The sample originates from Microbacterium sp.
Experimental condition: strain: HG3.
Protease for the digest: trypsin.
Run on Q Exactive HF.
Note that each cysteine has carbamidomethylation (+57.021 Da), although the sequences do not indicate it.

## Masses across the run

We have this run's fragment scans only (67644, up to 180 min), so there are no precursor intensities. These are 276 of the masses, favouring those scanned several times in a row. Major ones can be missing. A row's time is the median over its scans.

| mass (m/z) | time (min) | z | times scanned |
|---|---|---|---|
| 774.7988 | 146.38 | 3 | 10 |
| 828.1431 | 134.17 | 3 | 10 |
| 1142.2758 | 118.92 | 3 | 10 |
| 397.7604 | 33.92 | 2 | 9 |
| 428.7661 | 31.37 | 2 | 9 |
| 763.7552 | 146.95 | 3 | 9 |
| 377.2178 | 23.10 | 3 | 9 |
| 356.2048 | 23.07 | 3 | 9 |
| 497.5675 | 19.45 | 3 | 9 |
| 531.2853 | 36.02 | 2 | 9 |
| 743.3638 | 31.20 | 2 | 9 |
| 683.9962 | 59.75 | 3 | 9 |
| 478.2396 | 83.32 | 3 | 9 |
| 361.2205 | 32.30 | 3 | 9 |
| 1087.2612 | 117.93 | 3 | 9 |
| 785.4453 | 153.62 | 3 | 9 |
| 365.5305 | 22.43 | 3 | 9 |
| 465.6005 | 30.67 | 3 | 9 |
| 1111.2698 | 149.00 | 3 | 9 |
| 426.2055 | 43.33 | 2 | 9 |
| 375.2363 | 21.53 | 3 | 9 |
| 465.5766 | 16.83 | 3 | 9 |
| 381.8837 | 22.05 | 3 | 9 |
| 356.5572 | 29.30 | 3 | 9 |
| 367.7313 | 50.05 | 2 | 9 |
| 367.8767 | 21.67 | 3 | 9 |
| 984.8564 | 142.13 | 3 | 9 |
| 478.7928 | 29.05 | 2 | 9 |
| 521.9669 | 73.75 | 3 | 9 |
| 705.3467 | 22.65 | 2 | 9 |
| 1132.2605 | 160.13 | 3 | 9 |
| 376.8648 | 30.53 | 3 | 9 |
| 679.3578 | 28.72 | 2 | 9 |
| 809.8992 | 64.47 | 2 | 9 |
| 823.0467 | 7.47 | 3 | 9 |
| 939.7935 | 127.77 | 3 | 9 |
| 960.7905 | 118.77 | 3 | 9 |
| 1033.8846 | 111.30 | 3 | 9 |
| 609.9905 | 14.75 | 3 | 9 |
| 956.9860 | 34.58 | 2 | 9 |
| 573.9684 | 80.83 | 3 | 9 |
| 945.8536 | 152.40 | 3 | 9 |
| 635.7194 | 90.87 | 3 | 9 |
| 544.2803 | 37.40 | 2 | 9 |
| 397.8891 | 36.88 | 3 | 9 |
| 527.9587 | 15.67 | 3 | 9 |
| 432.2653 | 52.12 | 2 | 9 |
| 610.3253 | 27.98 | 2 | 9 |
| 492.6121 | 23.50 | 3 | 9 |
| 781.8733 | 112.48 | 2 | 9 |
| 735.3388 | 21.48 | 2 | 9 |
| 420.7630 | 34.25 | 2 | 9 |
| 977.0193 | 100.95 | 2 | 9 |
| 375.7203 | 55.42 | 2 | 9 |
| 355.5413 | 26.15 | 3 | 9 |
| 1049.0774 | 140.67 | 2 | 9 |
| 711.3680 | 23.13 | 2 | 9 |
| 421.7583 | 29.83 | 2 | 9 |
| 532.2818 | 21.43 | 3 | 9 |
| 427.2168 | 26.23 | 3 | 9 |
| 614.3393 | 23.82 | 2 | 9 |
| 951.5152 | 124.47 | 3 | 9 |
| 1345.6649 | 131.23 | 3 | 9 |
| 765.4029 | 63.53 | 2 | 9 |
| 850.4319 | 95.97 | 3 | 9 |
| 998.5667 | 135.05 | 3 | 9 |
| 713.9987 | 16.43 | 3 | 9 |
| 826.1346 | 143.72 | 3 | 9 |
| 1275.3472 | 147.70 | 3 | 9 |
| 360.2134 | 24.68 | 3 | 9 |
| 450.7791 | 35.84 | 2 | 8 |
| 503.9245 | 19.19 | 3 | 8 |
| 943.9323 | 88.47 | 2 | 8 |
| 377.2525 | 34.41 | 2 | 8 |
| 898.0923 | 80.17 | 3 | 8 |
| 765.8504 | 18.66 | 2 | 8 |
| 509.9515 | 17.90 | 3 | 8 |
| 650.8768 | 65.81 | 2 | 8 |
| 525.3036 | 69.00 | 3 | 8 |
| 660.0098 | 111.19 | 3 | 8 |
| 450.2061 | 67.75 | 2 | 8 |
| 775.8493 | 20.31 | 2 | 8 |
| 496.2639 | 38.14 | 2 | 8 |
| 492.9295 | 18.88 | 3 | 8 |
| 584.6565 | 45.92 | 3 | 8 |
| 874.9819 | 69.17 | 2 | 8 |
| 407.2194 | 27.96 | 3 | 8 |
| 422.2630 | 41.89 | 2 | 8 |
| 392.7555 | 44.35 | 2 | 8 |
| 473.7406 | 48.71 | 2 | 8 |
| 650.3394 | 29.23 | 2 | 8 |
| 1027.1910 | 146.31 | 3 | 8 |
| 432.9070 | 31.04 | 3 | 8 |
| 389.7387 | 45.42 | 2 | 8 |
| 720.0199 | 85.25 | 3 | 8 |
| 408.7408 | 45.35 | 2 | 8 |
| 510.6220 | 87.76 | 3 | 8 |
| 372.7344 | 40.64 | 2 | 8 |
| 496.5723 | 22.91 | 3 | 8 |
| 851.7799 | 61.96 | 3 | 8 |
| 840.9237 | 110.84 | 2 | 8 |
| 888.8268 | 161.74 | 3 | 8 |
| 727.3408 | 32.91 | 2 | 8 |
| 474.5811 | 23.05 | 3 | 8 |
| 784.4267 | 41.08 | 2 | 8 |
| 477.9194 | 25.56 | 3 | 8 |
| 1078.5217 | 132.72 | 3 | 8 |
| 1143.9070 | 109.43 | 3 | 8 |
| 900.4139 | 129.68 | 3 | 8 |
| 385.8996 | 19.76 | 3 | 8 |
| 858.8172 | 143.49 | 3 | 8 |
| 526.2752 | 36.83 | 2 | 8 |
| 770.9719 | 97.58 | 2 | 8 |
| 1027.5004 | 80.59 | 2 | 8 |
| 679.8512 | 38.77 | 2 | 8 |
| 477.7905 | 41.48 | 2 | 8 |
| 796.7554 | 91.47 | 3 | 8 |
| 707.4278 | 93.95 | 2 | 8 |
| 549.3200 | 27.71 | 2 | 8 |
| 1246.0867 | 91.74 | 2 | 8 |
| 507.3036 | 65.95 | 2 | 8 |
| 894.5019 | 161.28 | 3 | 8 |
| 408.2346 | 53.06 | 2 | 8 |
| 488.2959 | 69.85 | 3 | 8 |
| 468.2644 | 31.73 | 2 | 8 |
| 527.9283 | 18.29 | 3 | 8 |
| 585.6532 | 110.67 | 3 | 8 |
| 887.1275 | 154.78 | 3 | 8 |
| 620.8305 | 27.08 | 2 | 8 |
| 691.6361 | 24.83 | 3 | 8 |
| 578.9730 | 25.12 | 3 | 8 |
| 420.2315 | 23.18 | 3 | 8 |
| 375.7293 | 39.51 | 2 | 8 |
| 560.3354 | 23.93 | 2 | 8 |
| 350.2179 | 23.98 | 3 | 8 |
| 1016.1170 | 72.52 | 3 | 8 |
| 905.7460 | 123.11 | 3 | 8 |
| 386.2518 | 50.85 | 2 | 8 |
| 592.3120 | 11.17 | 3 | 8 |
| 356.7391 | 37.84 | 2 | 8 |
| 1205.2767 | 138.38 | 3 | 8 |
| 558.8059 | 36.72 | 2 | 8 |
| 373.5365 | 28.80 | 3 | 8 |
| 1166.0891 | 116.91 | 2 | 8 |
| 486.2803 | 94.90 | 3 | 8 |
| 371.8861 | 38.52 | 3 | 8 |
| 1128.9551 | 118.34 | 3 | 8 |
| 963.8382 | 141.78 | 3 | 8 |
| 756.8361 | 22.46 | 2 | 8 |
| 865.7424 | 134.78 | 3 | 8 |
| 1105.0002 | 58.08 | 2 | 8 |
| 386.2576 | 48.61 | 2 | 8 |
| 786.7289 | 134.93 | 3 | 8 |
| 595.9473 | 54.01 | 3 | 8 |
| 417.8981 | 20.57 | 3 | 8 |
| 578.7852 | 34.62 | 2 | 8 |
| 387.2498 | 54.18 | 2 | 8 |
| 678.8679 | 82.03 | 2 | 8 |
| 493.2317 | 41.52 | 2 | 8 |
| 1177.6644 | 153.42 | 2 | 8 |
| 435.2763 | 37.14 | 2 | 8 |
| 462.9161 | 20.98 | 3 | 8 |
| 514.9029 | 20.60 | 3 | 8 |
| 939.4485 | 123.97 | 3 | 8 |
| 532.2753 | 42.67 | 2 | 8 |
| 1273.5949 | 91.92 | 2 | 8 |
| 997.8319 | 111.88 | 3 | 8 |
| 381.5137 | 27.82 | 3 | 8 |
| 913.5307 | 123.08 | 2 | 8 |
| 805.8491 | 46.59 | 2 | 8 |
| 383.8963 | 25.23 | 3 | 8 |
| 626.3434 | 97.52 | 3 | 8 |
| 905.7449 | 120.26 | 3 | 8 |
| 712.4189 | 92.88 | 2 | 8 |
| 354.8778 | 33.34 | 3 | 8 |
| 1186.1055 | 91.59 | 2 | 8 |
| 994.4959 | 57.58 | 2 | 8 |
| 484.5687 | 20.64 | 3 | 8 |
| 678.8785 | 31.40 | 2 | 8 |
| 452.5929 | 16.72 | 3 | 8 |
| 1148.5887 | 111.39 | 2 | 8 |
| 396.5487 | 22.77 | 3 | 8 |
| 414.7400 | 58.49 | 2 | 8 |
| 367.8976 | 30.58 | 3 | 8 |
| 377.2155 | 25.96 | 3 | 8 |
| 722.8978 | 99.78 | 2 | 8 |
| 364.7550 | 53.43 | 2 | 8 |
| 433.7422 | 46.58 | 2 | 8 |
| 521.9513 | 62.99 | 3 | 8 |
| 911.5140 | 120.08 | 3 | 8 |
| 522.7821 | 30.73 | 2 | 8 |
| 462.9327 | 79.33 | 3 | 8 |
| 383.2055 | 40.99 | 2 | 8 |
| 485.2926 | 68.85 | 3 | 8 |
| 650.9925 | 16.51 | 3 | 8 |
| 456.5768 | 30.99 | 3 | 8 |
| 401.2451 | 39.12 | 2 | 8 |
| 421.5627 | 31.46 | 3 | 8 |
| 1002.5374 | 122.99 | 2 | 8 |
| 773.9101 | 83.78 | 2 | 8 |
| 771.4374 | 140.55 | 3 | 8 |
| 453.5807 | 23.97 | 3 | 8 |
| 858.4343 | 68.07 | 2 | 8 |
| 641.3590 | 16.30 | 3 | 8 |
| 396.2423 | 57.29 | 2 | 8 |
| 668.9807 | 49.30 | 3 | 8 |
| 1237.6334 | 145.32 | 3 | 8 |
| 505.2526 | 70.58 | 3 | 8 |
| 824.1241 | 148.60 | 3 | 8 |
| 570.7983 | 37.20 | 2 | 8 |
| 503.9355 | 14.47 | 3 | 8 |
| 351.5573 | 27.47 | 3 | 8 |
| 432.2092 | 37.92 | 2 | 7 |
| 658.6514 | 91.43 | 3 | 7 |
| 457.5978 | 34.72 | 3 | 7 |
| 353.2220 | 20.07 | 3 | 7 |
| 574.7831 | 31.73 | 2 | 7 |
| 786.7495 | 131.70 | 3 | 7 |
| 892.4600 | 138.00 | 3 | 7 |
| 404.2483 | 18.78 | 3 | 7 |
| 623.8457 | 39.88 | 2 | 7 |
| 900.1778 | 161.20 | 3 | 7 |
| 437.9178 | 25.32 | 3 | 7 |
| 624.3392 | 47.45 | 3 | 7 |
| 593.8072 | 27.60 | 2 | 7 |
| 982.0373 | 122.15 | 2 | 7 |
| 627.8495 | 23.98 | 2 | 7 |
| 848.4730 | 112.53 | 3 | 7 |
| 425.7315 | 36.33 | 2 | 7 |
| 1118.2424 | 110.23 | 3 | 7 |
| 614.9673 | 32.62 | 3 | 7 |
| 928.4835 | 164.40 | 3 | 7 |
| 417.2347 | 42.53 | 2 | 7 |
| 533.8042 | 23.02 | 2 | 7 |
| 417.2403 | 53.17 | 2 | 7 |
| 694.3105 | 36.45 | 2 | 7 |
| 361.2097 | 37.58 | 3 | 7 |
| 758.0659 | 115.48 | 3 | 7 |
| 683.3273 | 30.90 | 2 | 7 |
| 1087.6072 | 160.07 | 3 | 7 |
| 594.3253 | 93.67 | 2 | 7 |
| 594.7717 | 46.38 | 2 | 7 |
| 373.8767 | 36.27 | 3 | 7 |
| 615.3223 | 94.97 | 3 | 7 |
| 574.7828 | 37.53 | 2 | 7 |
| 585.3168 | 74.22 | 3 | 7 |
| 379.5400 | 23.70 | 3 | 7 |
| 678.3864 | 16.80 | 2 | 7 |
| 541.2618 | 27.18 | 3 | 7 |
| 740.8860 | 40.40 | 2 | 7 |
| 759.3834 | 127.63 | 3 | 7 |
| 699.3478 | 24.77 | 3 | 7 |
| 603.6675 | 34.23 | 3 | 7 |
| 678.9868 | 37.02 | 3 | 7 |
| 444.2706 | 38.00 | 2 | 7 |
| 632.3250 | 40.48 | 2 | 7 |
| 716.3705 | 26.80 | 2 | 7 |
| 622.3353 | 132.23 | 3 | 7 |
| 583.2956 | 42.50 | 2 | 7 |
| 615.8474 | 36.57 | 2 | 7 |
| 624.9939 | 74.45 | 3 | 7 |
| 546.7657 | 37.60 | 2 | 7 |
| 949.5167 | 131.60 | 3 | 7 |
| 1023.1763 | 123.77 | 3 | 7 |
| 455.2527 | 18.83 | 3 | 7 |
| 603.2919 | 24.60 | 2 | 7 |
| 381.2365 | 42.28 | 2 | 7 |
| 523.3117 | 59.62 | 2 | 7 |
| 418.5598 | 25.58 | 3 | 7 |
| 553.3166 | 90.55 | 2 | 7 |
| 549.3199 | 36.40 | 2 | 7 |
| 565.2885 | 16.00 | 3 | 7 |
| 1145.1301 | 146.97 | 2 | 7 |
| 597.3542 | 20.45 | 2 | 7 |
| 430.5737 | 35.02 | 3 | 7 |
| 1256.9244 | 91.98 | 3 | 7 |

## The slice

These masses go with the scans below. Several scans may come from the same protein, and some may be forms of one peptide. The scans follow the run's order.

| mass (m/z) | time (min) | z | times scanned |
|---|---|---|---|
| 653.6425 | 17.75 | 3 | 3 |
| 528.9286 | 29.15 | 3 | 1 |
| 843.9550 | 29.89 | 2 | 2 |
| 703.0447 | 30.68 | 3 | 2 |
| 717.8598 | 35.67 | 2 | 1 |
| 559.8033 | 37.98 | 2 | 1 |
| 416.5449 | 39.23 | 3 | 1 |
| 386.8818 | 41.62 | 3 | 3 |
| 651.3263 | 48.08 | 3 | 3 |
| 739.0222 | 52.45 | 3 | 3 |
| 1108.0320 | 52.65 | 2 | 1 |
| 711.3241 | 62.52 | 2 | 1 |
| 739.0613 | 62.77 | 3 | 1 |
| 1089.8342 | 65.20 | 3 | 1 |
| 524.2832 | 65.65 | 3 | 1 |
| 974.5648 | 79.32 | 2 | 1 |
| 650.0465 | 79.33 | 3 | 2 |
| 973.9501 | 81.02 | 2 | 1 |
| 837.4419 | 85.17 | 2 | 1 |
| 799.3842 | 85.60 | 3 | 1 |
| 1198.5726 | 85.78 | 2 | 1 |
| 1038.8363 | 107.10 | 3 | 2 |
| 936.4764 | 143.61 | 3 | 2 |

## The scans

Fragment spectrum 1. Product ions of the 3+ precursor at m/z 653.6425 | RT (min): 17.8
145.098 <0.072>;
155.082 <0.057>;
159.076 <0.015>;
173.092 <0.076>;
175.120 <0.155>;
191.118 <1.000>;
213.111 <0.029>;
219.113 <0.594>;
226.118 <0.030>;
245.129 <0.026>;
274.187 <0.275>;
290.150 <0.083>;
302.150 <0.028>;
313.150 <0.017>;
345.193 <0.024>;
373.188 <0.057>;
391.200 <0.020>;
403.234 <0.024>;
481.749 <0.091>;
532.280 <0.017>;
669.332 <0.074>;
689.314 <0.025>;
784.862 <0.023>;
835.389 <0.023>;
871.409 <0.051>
Fragment assignments: internal AT-CO 145.10, internal AT-H2O 155.08, internal AS 159.08, internal AT 173.09, y1 175.12, a2 191.12, b2 219.11, y2 274.19, b3 290.15, b4-H2O 373.19, b4 391.20, y3 403.23, y7^2+ 481.75, y4 532.28, y5 669.33, y13^2+ 784.86, y14^2+ 835.39
Match: AFATASAFDDHRHEEVR
ID confidence: 99%

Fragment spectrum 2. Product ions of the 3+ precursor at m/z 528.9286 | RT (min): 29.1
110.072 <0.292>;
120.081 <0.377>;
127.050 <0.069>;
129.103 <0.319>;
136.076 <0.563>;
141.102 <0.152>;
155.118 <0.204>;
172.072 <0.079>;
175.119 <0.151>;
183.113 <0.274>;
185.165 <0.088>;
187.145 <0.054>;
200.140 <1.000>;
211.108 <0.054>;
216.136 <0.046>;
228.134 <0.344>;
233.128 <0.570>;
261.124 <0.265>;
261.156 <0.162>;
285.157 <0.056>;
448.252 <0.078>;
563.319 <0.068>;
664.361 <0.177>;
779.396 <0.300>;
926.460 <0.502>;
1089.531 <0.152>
Fragment assignments: imm F 120.08, y1-H2O 129.10, imm Y 136.08, internal GN 172.07, a2 200.14, b2-NH3 211.11, internal SK 216.14, b2 228.13, internal PY-CO 233.13, internal PY 261.12, y3 261.16, b3 285.16, y6 563.32, y7 664.36, y8 779.40, y9 926.46, y10 1089.53
Match: NLGNPYFDTSSKGGK
ID confidence: 99%

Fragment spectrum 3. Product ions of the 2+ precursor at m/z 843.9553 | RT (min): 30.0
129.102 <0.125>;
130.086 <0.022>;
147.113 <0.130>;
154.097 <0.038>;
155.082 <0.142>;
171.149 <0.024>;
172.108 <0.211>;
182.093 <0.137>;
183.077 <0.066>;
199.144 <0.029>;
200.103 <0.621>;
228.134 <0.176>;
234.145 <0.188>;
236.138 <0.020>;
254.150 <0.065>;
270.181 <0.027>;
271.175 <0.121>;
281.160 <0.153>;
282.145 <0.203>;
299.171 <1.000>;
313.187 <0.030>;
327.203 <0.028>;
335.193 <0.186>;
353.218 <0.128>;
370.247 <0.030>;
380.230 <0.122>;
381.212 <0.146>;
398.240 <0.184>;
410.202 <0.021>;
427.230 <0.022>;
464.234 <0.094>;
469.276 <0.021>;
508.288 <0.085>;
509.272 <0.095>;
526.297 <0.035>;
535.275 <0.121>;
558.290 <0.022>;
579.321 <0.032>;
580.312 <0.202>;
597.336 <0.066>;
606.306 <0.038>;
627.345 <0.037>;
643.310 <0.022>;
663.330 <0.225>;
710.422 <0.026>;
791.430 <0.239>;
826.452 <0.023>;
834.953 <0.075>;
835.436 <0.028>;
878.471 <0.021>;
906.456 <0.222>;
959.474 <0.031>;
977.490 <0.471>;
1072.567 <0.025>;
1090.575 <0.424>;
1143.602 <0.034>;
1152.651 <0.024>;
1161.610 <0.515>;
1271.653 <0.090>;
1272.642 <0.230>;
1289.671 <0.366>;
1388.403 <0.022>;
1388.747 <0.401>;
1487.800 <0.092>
Fragment assignments: y1-H2O 129.10, y1-NH3 130.09, y1 147.11, internal VV-CO 171.15, a2 172.11, b2-H2O 182.09, b2-NH3 183.08, internal VV 199.14, b2 200.10, internal VQ 228.13, y2 234.15, internal AVV 270.18, a3 271.18, b3-H2O 281.16, b3-NH3 282.15, b3 299.17, internal QAL 313.19, internal VVQ 327.20, y3 335.19, a4 370.25, b4-H2O 380.23, b4-NH3 381.21, b4 398.24, y4 464.23, b5-H2O 508.29, b5-NH3 509.27, b5 526.30, y5 535.28, b6-H2O 579.32, b6-NH3 580.31, b6 597.34, y6 606.31, y7 663.33, b7 710.42, y8 791.43, precursor-H2O^2+ 834.95, precursor-NH3^2+ 835.44, b9-H2O 878.47, y9 906.46, y10-H2O 959.47, y10 977.49, y11-H2O 1072.57, y11 1090.58, y12-H2O 1143.60, y12 1161.61, y13-H2O 1271.65, y13-NH3 1272.64, y13 1289.67, y14 1388.75, y15 1487.80
Match: QAVVQALADKGAAETSK
ID confidence: 99%

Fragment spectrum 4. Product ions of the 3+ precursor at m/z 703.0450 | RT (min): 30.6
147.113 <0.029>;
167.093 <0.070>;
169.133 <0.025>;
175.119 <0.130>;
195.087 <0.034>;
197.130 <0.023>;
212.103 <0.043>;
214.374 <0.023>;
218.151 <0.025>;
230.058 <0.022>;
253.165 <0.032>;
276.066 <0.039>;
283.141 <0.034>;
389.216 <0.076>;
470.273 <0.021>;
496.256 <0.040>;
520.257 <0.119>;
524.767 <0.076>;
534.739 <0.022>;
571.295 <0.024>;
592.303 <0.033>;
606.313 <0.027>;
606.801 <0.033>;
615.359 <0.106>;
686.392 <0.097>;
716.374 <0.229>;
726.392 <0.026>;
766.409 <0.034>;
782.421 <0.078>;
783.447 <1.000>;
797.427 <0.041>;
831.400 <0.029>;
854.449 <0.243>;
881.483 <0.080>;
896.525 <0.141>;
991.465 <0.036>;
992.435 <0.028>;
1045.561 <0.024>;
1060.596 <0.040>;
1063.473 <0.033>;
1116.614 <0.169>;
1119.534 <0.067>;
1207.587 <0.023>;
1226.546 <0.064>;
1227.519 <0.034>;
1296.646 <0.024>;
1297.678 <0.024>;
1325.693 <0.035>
Fragment assignments: internal GH-CO 167.09, y1 175.12, internal GH 195.09, b2-NH3 253.17, internal PAGG 283.14, b4 470.27, b9^2+ 496.26, b10^2+ 524.77, y6 615.36, y7 686.39, b6 726.39, y8 783.45, b7 797.43, b8 854.45, y9 896.53, y11 1116.61
Match: LRAEQQAGHGYLPAGGNVLR
ID confidence: 99%

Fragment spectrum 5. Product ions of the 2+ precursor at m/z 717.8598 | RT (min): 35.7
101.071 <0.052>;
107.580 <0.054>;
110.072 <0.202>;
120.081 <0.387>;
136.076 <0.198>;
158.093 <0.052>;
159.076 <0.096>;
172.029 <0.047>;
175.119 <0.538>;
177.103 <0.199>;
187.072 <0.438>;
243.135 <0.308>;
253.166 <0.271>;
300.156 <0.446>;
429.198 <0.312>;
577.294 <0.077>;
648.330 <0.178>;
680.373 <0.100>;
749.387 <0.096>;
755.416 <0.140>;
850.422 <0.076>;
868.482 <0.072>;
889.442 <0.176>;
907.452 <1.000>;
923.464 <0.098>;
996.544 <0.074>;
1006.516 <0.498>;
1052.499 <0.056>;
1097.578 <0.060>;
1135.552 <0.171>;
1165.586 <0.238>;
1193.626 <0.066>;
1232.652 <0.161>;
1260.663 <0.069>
Fragment assignments: y1-NH3 158.09, a2 159.08, y1 175.12, b2 187.07, internal LE 243.14, b3 300.16, b4 429.20, y5 577.29, y6 648.33, y7 749.39, y8 850.42, y9-H2O 889.44, y9 907.45, y10 1006.52, y11 1135.55
Match: DALEVGTTATTAER
ID confidence: 99%
From: Peptide ABC transporter permease (MLI01_15150, A0A4Y4B875, Microbacterium maritypicum)

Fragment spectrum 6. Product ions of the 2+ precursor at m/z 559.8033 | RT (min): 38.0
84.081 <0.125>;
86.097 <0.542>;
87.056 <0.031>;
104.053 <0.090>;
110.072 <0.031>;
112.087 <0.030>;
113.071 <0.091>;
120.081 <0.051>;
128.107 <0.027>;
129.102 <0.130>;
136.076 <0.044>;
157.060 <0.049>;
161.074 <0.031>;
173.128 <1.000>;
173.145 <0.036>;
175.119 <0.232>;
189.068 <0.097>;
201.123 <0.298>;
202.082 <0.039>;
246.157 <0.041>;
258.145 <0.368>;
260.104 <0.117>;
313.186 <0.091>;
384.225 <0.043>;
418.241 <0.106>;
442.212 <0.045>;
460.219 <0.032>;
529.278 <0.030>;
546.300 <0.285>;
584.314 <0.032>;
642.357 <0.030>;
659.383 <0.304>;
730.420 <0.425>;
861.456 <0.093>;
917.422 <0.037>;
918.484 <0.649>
Fragment assignments: imm L/I 86.10, imm M 104.05, imm R-NH3 112.09, internal GM-CO 161.07, a2 173.13, y1 175.12, internal GM 189.07, b2 201.12, y2 246.16, b3 258.15, internal GMA 260.10, internal AIQ 313.19, internal AIQA 384.23, y4 418.24, b5-H2O 442.21, b5 460.22, y5-NH3 529.28, y5 546.30, y6-NH3 642.36, y6 659.38, y7 730.42, y8 861.46, y9 918.48
Match: SLGMAIQATAR
ID confidence: 99%
From: DNA polymerase III subunit delta (NMQ05_07795, A0ACD4BAQ8, Microbacterium maritypicum)

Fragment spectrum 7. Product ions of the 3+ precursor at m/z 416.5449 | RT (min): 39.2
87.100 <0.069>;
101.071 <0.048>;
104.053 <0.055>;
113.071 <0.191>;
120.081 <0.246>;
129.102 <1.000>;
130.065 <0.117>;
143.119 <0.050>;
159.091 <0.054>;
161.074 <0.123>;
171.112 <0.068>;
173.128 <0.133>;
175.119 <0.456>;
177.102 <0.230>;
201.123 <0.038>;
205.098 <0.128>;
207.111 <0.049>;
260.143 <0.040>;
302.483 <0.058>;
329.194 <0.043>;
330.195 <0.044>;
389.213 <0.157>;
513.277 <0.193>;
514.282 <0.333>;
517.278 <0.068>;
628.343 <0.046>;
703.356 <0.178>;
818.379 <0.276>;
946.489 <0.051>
Fragment assignments: imm Q 101.07, imm M 104.05, a2 143.12, imm W 159.09, b2 171.11, y1 175.12, b4-NH3^2+ 207.11, y3 389.21, y4 517.28, y5 703.36, y6 818.38, y7 946.49
Match: LGMKDWQVDR
ID confidence: 99%
From: DNA polymerase III subunit delta (NMQ05_07795, A0ACD4BAQ8, Microbacterium maritypicum)

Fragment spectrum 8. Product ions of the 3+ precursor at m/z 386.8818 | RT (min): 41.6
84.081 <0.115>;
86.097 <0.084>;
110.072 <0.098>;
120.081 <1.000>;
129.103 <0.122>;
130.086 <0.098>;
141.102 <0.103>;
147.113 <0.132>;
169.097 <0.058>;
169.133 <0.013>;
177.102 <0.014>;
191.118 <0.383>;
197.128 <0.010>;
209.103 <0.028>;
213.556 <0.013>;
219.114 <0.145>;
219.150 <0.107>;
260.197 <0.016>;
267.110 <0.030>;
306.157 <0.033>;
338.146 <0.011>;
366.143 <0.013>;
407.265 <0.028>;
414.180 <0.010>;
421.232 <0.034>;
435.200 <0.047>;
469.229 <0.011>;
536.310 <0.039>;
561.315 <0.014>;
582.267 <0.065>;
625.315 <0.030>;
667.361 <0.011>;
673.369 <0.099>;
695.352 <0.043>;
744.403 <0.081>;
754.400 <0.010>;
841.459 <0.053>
Fragment assignments: imm K-NH3 84.08, imm L/I 86.10, imm H 110.07, imm F 120.08, y1-H2O 129.10, y1-NH3 130.09, internal PA-CO 141.10, y1 147.11, internal PA 169.10, internal VP-CO 169.13, a2 191.12, internal VP 197.13, internal AH 209.10, b2 219.11, y2 260.20, internal HE 267.11, internal PAH 306.16, internal AHE 338.15, y3 407.27, internal HEF 414.18, y7^2+ 421.23, internal PAHE 435.20, y4 536.31, internal PAHEF 582.27, y5 673.37, internal PAHEFL 695.35, y6 744.40, y7 841.46
Match: AFVPAHEFLK
ID confidence: 99%

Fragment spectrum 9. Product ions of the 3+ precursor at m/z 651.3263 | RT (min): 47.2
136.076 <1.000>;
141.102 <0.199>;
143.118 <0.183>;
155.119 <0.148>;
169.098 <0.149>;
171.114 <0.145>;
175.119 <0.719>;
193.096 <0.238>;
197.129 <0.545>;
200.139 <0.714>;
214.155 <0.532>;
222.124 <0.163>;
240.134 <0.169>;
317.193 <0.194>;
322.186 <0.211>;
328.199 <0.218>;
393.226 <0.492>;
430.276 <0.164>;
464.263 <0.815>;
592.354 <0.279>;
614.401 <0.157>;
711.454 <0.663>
Fragment assignments: none made
Match: no peptide assigned

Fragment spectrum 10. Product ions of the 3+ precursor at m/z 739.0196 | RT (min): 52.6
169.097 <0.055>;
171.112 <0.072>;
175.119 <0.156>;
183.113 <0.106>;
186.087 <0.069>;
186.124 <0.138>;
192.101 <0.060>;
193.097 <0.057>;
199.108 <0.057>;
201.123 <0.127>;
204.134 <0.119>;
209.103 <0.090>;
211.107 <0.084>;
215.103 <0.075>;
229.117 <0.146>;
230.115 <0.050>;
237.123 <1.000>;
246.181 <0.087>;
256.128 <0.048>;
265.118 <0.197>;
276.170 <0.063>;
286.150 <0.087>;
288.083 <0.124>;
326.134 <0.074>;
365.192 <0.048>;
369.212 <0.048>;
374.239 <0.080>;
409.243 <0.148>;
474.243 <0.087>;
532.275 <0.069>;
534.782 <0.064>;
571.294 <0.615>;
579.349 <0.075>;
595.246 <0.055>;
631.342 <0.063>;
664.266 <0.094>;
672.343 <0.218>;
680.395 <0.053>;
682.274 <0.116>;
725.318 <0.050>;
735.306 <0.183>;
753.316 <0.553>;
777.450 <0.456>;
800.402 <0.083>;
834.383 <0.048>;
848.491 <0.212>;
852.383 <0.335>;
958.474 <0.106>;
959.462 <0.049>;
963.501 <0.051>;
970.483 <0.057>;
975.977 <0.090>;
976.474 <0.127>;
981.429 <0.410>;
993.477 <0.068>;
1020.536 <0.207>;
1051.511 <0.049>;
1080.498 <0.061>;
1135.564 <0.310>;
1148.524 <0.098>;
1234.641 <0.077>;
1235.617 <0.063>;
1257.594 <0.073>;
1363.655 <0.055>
Fragment assignments: internal AP 169.10, internal AV 171.11, internal PT 199.11, internal VE-CO 201.12, b2 209.10, internal VE-H2O 211.11, internal VD 215.10, internal VE 229.12, y2 246.18, internal PTG 256.13, internal DGD 288.08, b4 365.19, internal PTGL 369.21, y3 409.24, internal PTGLY 532.28, y5 579.35, b6 595.25, internal PTGLYV 631.34, b7-H2O 664.27, y6 680.40, b7 682.27, a8 725.32, b8-H2O 735.31, b8 753.32, y7 777.45, b9-H2O 834.38, y8 848.49, b9 852.38, y9 963.50, b10 981.43, y10 1020.54, b11 1080.50, y11 1135.56, y12 1234.64
Match: AHGVDDSAVEVDGDAPTGLYVK
ID confidence: 99%
Likely also present: TYGQVFREFEGTQTPGNQR (3+), giving y1 175.12, b2 265.12, y4 474.24, y5 571.29, y6 672.34, y7 800.40, y9 958.47, b10 1257.59

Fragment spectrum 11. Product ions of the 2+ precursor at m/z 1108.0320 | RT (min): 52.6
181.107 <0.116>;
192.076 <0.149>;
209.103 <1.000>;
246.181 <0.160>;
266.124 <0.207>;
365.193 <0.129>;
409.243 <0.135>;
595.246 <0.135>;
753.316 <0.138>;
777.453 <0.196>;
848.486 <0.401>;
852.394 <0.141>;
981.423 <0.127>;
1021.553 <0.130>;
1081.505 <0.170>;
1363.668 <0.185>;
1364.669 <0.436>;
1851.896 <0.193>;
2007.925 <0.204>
The same neutral mass as scan 10, at another charge and at about the same time. The peaks in common include that scan's b6, b8, b9, b10, y2, y3, y7 and y8.
Fragment assignments: a2 181.11, b2 209.10, y2 246.18, b3 266.12, b4 365.19, y3 409.24, b6 595.25, b8 753.32, y7 777.45, y8 848.49, b9 852.39, b10 981.42, y13 1363.67
Match: AHGVDDSAVEVDGDAPTGLYVK
ID confidence: 99%

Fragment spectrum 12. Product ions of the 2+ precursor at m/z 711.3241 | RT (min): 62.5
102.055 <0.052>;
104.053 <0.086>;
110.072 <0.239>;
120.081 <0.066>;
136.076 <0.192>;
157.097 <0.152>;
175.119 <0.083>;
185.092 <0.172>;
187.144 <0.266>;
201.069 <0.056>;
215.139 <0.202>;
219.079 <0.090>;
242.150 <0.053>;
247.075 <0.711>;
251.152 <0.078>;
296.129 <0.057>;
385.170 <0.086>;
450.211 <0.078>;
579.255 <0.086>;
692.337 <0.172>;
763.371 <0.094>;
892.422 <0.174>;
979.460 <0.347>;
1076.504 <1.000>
Fragment assignments: imm E 102.06, imm M 104.05, internal PS-CO 157.10, y1 175.12, internal PS 185.09, a2 219.08, b2 247.08, internal PSEA 385.17, y4 450.21, y5 579.26, y6 692.34, y7 763.37, y8 892.42, y9 979.46, y10 1076.50
Match: MDVPSEAIESMGR
ID confidence: 99%
From: Uncharacterized protein (MLI01_31650, A0A4Y4BCW4, Microbacterium maritypicum)

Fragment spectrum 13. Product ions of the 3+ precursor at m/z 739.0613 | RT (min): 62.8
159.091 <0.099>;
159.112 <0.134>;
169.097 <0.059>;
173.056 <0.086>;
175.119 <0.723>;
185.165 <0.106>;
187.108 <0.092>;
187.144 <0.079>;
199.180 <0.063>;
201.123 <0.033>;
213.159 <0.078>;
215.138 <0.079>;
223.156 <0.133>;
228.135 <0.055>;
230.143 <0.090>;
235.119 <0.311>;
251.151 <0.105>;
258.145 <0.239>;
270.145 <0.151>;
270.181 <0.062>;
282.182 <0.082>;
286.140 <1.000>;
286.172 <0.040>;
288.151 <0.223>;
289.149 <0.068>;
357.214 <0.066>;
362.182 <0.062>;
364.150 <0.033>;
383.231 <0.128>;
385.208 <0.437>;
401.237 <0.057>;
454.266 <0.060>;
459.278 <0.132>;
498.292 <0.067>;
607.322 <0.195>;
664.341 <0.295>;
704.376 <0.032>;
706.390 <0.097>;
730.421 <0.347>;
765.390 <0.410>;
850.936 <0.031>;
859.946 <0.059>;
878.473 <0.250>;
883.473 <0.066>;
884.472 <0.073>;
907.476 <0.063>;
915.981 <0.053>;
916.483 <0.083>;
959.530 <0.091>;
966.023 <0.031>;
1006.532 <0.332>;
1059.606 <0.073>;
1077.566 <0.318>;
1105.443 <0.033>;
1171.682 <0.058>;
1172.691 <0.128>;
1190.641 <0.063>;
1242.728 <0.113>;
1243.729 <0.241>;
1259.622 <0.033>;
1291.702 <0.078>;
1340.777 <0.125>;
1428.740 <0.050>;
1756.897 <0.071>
Fragment assignments: b2 173.06, y1 175.12, y4^2+ 230.14, a3 258.15, internal GLV 270.18, b3 286.14, a4 357.21, b4 385.21, y4 459.28, b5 498.29, y15-NH3^2+ 850.94, y16-NH3^2+ 907.48, y16^2+ 915.98, y16^2+ iso1 916.48, b16 1756.90
Match: DGLVIVSEDRTLELTDAGRR
ID confidence: 90%
Likely also present: SVTLAQLTGPAYTR (2+), giving b2 187.11, b4 401.24, y5 607.32, y6 664.34, y7 765.39, y8 878.47, y9 1006.53, y10 1077.57, y12 1291.70

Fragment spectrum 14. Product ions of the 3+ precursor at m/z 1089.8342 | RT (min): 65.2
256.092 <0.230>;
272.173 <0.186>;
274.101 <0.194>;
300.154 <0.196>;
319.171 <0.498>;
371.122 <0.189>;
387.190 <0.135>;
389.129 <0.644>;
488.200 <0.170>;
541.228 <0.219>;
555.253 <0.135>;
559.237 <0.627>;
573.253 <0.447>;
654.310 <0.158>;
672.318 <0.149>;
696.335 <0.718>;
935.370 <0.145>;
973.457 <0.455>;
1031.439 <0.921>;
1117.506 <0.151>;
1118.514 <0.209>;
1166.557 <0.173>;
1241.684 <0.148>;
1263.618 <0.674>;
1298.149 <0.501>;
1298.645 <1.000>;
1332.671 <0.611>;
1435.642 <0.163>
Fragment assignments: none made
Match: unknown

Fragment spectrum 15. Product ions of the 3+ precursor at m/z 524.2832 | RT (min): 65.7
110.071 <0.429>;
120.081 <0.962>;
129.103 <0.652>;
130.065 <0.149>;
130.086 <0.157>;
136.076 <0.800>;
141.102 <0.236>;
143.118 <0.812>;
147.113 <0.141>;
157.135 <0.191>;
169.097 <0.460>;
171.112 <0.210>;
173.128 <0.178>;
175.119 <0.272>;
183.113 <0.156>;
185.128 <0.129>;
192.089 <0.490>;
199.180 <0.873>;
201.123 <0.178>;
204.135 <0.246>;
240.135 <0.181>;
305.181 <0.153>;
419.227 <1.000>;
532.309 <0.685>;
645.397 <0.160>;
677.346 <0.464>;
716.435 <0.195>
Fragment assignments: y1-H2O 129.10, y1-NH3 130.09, y1 147.11, a2 199.18, y2 204.14, internal PAA 240.14, y3 305.18, y5 419.23, y6 532.31, y7 645.40, y8 716.44
Match: IIEDDTPAALIGGTGK
ID confidence: 90%

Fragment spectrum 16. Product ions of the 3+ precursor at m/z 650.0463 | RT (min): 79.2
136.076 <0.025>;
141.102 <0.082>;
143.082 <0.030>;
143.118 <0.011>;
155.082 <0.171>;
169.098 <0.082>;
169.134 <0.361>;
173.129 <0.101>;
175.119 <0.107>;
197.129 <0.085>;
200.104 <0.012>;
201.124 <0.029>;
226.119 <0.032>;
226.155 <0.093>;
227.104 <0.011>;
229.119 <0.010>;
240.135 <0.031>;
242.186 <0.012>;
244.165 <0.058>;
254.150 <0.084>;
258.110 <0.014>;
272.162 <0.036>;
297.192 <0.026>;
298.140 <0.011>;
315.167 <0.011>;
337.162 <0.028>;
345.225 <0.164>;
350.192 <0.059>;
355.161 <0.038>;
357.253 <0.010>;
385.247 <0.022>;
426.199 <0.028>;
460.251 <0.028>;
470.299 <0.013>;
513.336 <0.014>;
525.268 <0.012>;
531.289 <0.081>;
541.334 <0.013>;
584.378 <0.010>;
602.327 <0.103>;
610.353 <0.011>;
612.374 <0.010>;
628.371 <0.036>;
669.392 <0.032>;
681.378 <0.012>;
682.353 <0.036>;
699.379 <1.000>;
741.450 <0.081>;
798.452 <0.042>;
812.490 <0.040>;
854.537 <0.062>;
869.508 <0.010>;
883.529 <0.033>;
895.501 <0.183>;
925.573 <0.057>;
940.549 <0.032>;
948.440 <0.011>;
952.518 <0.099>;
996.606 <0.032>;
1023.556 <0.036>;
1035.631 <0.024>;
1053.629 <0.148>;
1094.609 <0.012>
Fragment assignments: internal PA-CO 141.10, internal AA 143.08, internal GP 155.08, internal PA 169.10, internal PV-CO 169.13, y1 175.12, internal PV 197.13, internal AAG 200.10, internal DI-CO 201.12, internal AGP 226.12, internal DI 229.12, internal PAA 240.14, internal LK 242.19, a3 244.17, b3-H2O 254.15, internal AAD 258.11, b3 272.16, y3 345.23, y7^2+ 350.19, internal PAAD 355.16, b4 385.25, internal PAADA 426.20, y4 460.25, internal LLKD 470.30, b5 513.34, internal PAADAV 525.27, y5 531.29, y6 602.33, b6-H2O 610.35, b6 628.37, y7-H2O 681.38, y7-NH3 682.35, y7 699.38, b7 741.45, y8 798.45, b8 854.54, y9 895.50, b9 925.57, y10 952.52, b10 996.61, y11 1023.56, b11-H2O 1035.63, b11 1053.63, y12 1094.61
Match: GTLLKDIIAAGPVPAADAVR
ID confidence: 99%

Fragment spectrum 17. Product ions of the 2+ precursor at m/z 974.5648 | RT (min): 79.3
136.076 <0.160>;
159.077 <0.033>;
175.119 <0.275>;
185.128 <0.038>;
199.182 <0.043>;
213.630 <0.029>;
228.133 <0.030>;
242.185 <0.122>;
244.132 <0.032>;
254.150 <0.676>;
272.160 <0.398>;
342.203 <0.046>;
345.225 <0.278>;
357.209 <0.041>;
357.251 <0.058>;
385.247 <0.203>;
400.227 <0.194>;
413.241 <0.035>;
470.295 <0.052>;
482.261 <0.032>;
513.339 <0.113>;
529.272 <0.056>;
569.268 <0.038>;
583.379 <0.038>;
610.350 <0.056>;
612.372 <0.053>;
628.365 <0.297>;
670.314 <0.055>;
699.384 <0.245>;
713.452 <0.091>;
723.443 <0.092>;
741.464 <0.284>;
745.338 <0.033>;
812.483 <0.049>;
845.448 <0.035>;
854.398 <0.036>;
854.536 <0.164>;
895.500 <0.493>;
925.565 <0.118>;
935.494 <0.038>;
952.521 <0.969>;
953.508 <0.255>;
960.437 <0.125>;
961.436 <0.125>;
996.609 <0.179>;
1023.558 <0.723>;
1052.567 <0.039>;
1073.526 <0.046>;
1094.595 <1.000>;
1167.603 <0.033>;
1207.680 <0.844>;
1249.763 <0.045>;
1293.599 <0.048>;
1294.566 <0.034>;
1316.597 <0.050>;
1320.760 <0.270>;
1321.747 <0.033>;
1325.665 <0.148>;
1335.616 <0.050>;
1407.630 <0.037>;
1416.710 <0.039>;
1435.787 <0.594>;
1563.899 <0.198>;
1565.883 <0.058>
Same neutral mass as scan 16, at another charge and at about the same time. Recurring here: that scan's b10, y1, y3, y7, y9, y10, y11 and y12.
Fragment assignments: b2 159.08, y1 175.12, internal IA 185.13, internal LK 242.19, b3-H2O 254.15, b3 272.16, internal DII 342.20, y3 345.23, a4 357.25, b4 385.25, internal DIIA 413.24, internal LLKD 470.30, b5 513.34, b6-H2O 610.35, b6 628.37, y7 699.38, b7-H2O 723.44, b8 854.54, y9 895.50, b9 925.57, y10-NH3 935.49, y10 952.52, b10 996.61, y11 1023.56, y12 1094.60, y13 1207.68, b13 1249.76, y14 1320.76, y15 1435.79, y16 1563.90
Match: GTLLKDIIAAGPVPAADAVR
ID confidence: 99%
Likely also present: LNPDHSVSVGDDVYVGTDVVLATGSYSR (3+), giving b2 228.13, y5 569.27, y6 670.31, y9 953.51, y11 1167.60, y13 1325.67, b13 1335.62

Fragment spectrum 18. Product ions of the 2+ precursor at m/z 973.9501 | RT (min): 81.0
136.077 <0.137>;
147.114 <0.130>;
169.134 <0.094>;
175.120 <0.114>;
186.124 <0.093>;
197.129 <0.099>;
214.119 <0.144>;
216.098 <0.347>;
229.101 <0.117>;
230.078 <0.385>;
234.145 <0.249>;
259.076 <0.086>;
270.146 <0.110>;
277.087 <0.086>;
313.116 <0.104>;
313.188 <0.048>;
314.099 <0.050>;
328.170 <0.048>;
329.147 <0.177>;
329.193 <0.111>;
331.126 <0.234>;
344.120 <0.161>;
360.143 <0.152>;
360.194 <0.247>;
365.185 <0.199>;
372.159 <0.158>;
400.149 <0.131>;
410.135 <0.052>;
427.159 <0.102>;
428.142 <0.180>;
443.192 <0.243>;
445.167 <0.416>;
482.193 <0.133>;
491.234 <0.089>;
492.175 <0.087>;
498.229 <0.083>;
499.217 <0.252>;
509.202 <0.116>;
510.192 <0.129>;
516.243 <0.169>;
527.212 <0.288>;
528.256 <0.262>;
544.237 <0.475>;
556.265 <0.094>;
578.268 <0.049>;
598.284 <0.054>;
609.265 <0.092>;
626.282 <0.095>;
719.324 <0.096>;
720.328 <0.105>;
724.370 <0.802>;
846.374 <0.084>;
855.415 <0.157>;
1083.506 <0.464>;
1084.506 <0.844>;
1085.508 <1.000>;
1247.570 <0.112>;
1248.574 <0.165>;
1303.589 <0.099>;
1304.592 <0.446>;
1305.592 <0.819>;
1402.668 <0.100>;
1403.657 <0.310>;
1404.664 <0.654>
Fragment assignments: none made
Match: none found

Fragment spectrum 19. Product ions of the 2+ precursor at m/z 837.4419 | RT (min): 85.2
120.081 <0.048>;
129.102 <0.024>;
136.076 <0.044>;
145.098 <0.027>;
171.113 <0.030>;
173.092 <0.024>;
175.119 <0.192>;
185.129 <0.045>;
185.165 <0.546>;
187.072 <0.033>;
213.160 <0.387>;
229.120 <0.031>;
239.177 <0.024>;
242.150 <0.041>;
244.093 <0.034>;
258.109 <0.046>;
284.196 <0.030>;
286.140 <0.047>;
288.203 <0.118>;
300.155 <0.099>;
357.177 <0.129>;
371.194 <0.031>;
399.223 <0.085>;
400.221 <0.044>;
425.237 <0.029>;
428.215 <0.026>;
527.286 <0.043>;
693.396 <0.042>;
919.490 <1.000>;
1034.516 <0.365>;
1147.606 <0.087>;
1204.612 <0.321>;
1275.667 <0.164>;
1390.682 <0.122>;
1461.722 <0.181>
Fragment assignments: imm Y 136.08, internal GI 171.11, y1 175.12, internal LA 185.13, a2 185.17, internal AD 187.07, b2 213.16, internal ID 229.12, internal AGI 242.15, internal DAG 244.09, internal ADA 258.11, b3 284.20, internal GID 286.14, y2 288.20, internal LAD 300.16, internal DAGI 357.18, internal LADA 371.19, b4 399.22, y3-NH3 400.22, b6 527.29, y5 693.40, y7 919.49, y8 1034.52, y9 1147.61, y10 1204.61, y11 1275.67, y12 1390.68, y13 1461.72
Match: VLADAGIDPEYLELR
ID confidence: 99%

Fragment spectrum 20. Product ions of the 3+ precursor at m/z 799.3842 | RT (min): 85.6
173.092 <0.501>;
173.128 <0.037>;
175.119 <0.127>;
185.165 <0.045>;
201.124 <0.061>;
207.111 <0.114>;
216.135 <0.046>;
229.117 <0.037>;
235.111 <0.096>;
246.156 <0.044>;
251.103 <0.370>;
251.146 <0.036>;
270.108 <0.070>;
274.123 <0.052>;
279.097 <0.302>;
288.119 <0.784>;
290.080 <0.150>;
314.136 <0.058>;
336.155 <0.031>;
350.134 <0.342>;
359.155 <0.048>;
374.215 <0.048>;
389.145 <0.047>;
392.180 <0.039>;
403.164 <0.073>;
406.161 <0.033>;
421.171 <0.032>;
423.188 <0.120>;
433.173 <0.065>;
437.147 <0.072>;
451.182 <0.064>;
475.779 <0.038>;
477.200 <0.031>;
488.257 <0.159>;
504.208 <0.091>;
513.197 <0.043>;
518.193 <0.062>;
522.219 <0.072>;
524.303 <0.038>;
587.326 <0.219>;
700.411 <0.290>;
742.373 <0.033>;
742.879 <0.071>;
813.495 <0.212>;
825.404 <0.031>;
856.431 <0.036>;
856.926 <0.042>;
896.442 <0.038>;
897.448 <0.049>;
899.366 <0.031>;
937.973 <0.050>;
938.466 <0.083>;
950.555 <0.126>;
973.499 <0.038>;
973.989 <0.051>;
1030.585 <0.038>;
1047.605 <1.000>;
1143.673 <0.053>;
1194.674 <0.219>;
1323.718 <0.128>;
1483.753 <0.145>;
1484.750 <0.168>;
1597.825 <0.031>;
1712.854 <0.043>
Fragment assignments: b2 173.09, y1 175.12, internal DI-CO 201.12, internal DI 229.12, y2 246.16, internal DY-CO 251.10, b3-H2O 270.11, internal IC 274.12, internal DY 279.10, b3 288.12, internal CE 290.08, internal ADY 350.13, y3 374.22, internal YDI 392.18, internal ICE 403.16, internal ADYA 421.17, a4 423.19, b4-H2O 433.17, internal CEF 437.15, b4 451.18, y8^2+ 475.78, y4 488.26, b5-H2O 504.21, internal DYAY 513.20, internal DICE 518.19, b5 522.22, y9^2+ 524.30, y5 587.33, y6 700.41, y12^2+ 742.37, y7 813.50, y14^2+ 856.43, y14^2+ iso1 856.93, y15^2+ 937.97, y8 950.56, y9-NH3 1030.59, y9 1047.61, y10 1194.67, y11 1323.72, y12 1483.75, y12 iso1 1484.75
Match: TADYAYDICEFPHLIVNQAR
ID confidence: 99%

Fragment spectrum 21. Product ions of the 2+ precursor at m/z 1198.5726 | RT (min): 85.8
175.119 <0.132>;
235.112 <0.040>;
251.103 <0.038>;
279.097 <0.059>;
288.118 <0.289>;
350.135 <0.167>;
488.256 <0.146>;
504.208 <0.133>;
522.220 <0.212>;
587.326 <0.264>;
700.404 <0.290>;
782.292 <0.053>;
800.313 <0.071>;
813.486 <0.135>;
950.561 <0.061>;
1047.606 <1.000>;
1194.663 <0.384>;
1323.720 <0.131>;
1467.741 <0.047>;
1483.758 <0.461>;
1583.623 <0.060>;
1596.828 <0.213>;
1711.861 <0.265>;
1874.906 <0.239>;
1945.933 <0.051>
The same neutral mass as scan 20, in a different charge state and at about the same time. The peaks in common include that scan's y5, y6, y7, y8, y9, y10, y11 and y12.
Fragment assignments: y1 175.12, internal DY-CO 251.10, internal DY 279.10, b3 288.12, internal ADY 350.14, y4 488.26, b5-H2O 504.21, b5 522.22, y5 587.33, y6 700.40, b7-H2O 782.29, b7 800.31, y7 813.49, y8 950.56, y9 1047.61, y10 1194.66, y11 1323.72, y12 1483.76, b13 1583.62, y13 1596.83, y14 1711.86, y15 1874.91, y16 1945.93
Match: TADYAYDICEFPHLIVNQAR
ID confidence: 99%

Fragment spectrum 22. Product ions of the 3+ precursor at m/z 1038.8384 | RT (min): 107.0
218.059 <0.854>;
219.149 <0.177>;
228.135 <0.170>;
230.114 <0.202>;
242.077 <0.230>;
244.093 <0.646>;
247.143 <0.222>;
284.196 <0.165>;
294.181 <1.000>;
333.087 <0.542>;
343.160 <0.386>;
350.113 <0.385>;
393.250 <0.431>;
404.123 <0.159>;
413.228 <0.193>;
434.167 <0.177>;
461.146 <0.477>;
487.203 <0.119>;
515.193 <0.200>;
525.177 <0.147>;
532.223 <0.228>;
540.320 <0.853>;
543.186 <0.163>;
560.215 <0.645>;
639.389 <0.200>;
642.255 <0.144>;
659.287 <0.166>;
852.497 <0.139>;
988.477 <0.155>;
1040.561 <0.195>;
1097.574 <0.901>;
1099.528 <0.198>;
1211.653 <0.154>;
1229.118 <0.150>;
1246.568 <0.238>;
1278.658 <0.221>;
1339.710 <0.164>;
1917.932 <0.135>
Fragment assignments: b2 218.06, internal VF-CO 219.15, internal QV 228.14, internal DQ 244.09, internal VF 247.14, y2 294.18, b3 333.09, internal DQV 343.16, y3 393.25, internal CDQ 404.12, b4 461.15, a5 532.22, y4 540.32, b5-NH3 543.19, b5 560.22, y5 639.39, b6-NH3 642.26, b6 659.29, y7 852.50, y9 1040.56, y10 1097.57, y12 1339.71
Match: GCDQVVFLNENRDVEELGGMNVVFVFK
ID confidence: 99%

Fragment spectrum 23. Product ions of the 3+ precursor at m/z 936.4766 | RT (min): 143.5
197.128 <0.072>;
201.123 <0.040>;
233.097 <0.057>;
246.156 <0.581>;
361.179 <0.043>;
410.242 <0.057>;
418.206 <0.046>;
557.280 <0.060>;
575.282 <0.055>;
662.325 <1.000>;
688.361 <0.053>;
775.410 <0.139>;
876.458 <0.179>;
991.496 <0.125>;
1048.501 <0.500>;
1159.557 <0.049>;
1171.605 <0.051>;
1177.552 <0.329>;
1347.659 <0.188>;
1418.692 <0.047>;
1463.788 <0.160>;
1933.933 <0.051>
Fragment assignments: internal LS 201.12, internal MT 233.10, y2 246.16, y3 361.18, y4 418.21, b6-H2O 557.28, b6 575.28, y6 662.33, b7 688.36, b8 775.41, y8 876.46, y9 991.50, y10 1048.50, y11-H2O 1159.56, b12-H2O 1171.61, y11 1177.55, y13 1347.66, y14 1418.69
Match: ALMTSALSDLVSLSAGLEGDTLPFGDAR
ID confidence: 90%

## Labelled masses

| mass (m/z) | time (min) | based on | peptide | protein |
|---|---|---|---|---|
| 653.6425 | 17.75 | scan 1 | AFATASAFDDHRHEEVR | - |
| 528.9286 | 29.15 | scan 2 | NLGNPYFDTSSKGGK | - |
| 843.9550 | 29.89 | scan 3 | QAVVQALADKGAAETSK | - |
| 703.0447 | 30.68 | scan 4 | LRAEQQAGHGYLPAGGNVLR | - |
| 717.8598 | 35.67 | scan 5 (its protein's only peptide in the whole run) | DALEVGTTATTAER | Peptide ABC transporter permease (A0A4Y4B875) (rests on one peptide) |
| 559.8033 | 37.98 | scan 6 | SLGMAIQATAR | DNA polymerase III subunit delta (A0ACD4BAQ8) |
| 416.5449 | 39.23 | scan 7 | LGMKDWQVDR | DNA polymerase III subunit delta (A0ACD4BAQ8) |
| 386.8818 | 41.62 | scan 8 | AFVPAHEFLK | - |
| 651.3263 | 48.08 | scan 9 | unassigned | - |
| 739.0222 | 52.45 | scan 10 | AHGVDDSAVEVDGDAPTGLYVK | - |
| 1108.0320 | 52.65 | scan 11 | AHGVDDSAVEVDGDAPTGLYVK | - |
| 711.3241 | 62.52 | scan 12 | MDVPSEAIESMGR | Uncharacterized protein (A0A4Y4BCW4) |
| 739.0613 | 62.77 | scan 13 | DGLVIVSEDRTLELTDAGRR | - |
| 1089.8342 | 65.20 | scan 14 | unassigned | - |
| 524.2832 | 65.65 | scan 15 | IIEDDTPAALIGGTGK | - |
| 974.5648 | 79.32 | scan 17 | GTLLKDIIAAGPVPAADAVR | - |
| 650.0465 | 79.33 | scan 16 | GTLLKDIIAAGPVPAADAVR | - |
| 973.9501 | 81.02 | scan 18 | unassigned | - |
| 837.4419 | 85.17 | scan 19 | VLADAGIDPEYLELR | - |
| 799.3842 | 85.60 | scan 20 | TADYAYDICEFPHLIVNQAR | - |
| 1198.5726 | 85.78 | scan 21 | TADYAYDICEFPHLIVNQAR | - |
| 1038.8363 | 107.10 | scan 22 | GCDQVVFLNENRDVEELGGMNVVFVFK | - |
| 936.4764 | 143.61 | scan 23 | ALMTSALSDLVSLSAGLEGDTLPFGDAR | - |

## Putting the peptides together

- Scans 6 and 7: 2 peptides of DNA polymerase III subunit delta (NMQ05_07795, A0ACD4BAQ8, Microbacterium maritypicum). These scans cover residues 283-292 and 304-314 of its 345 residues.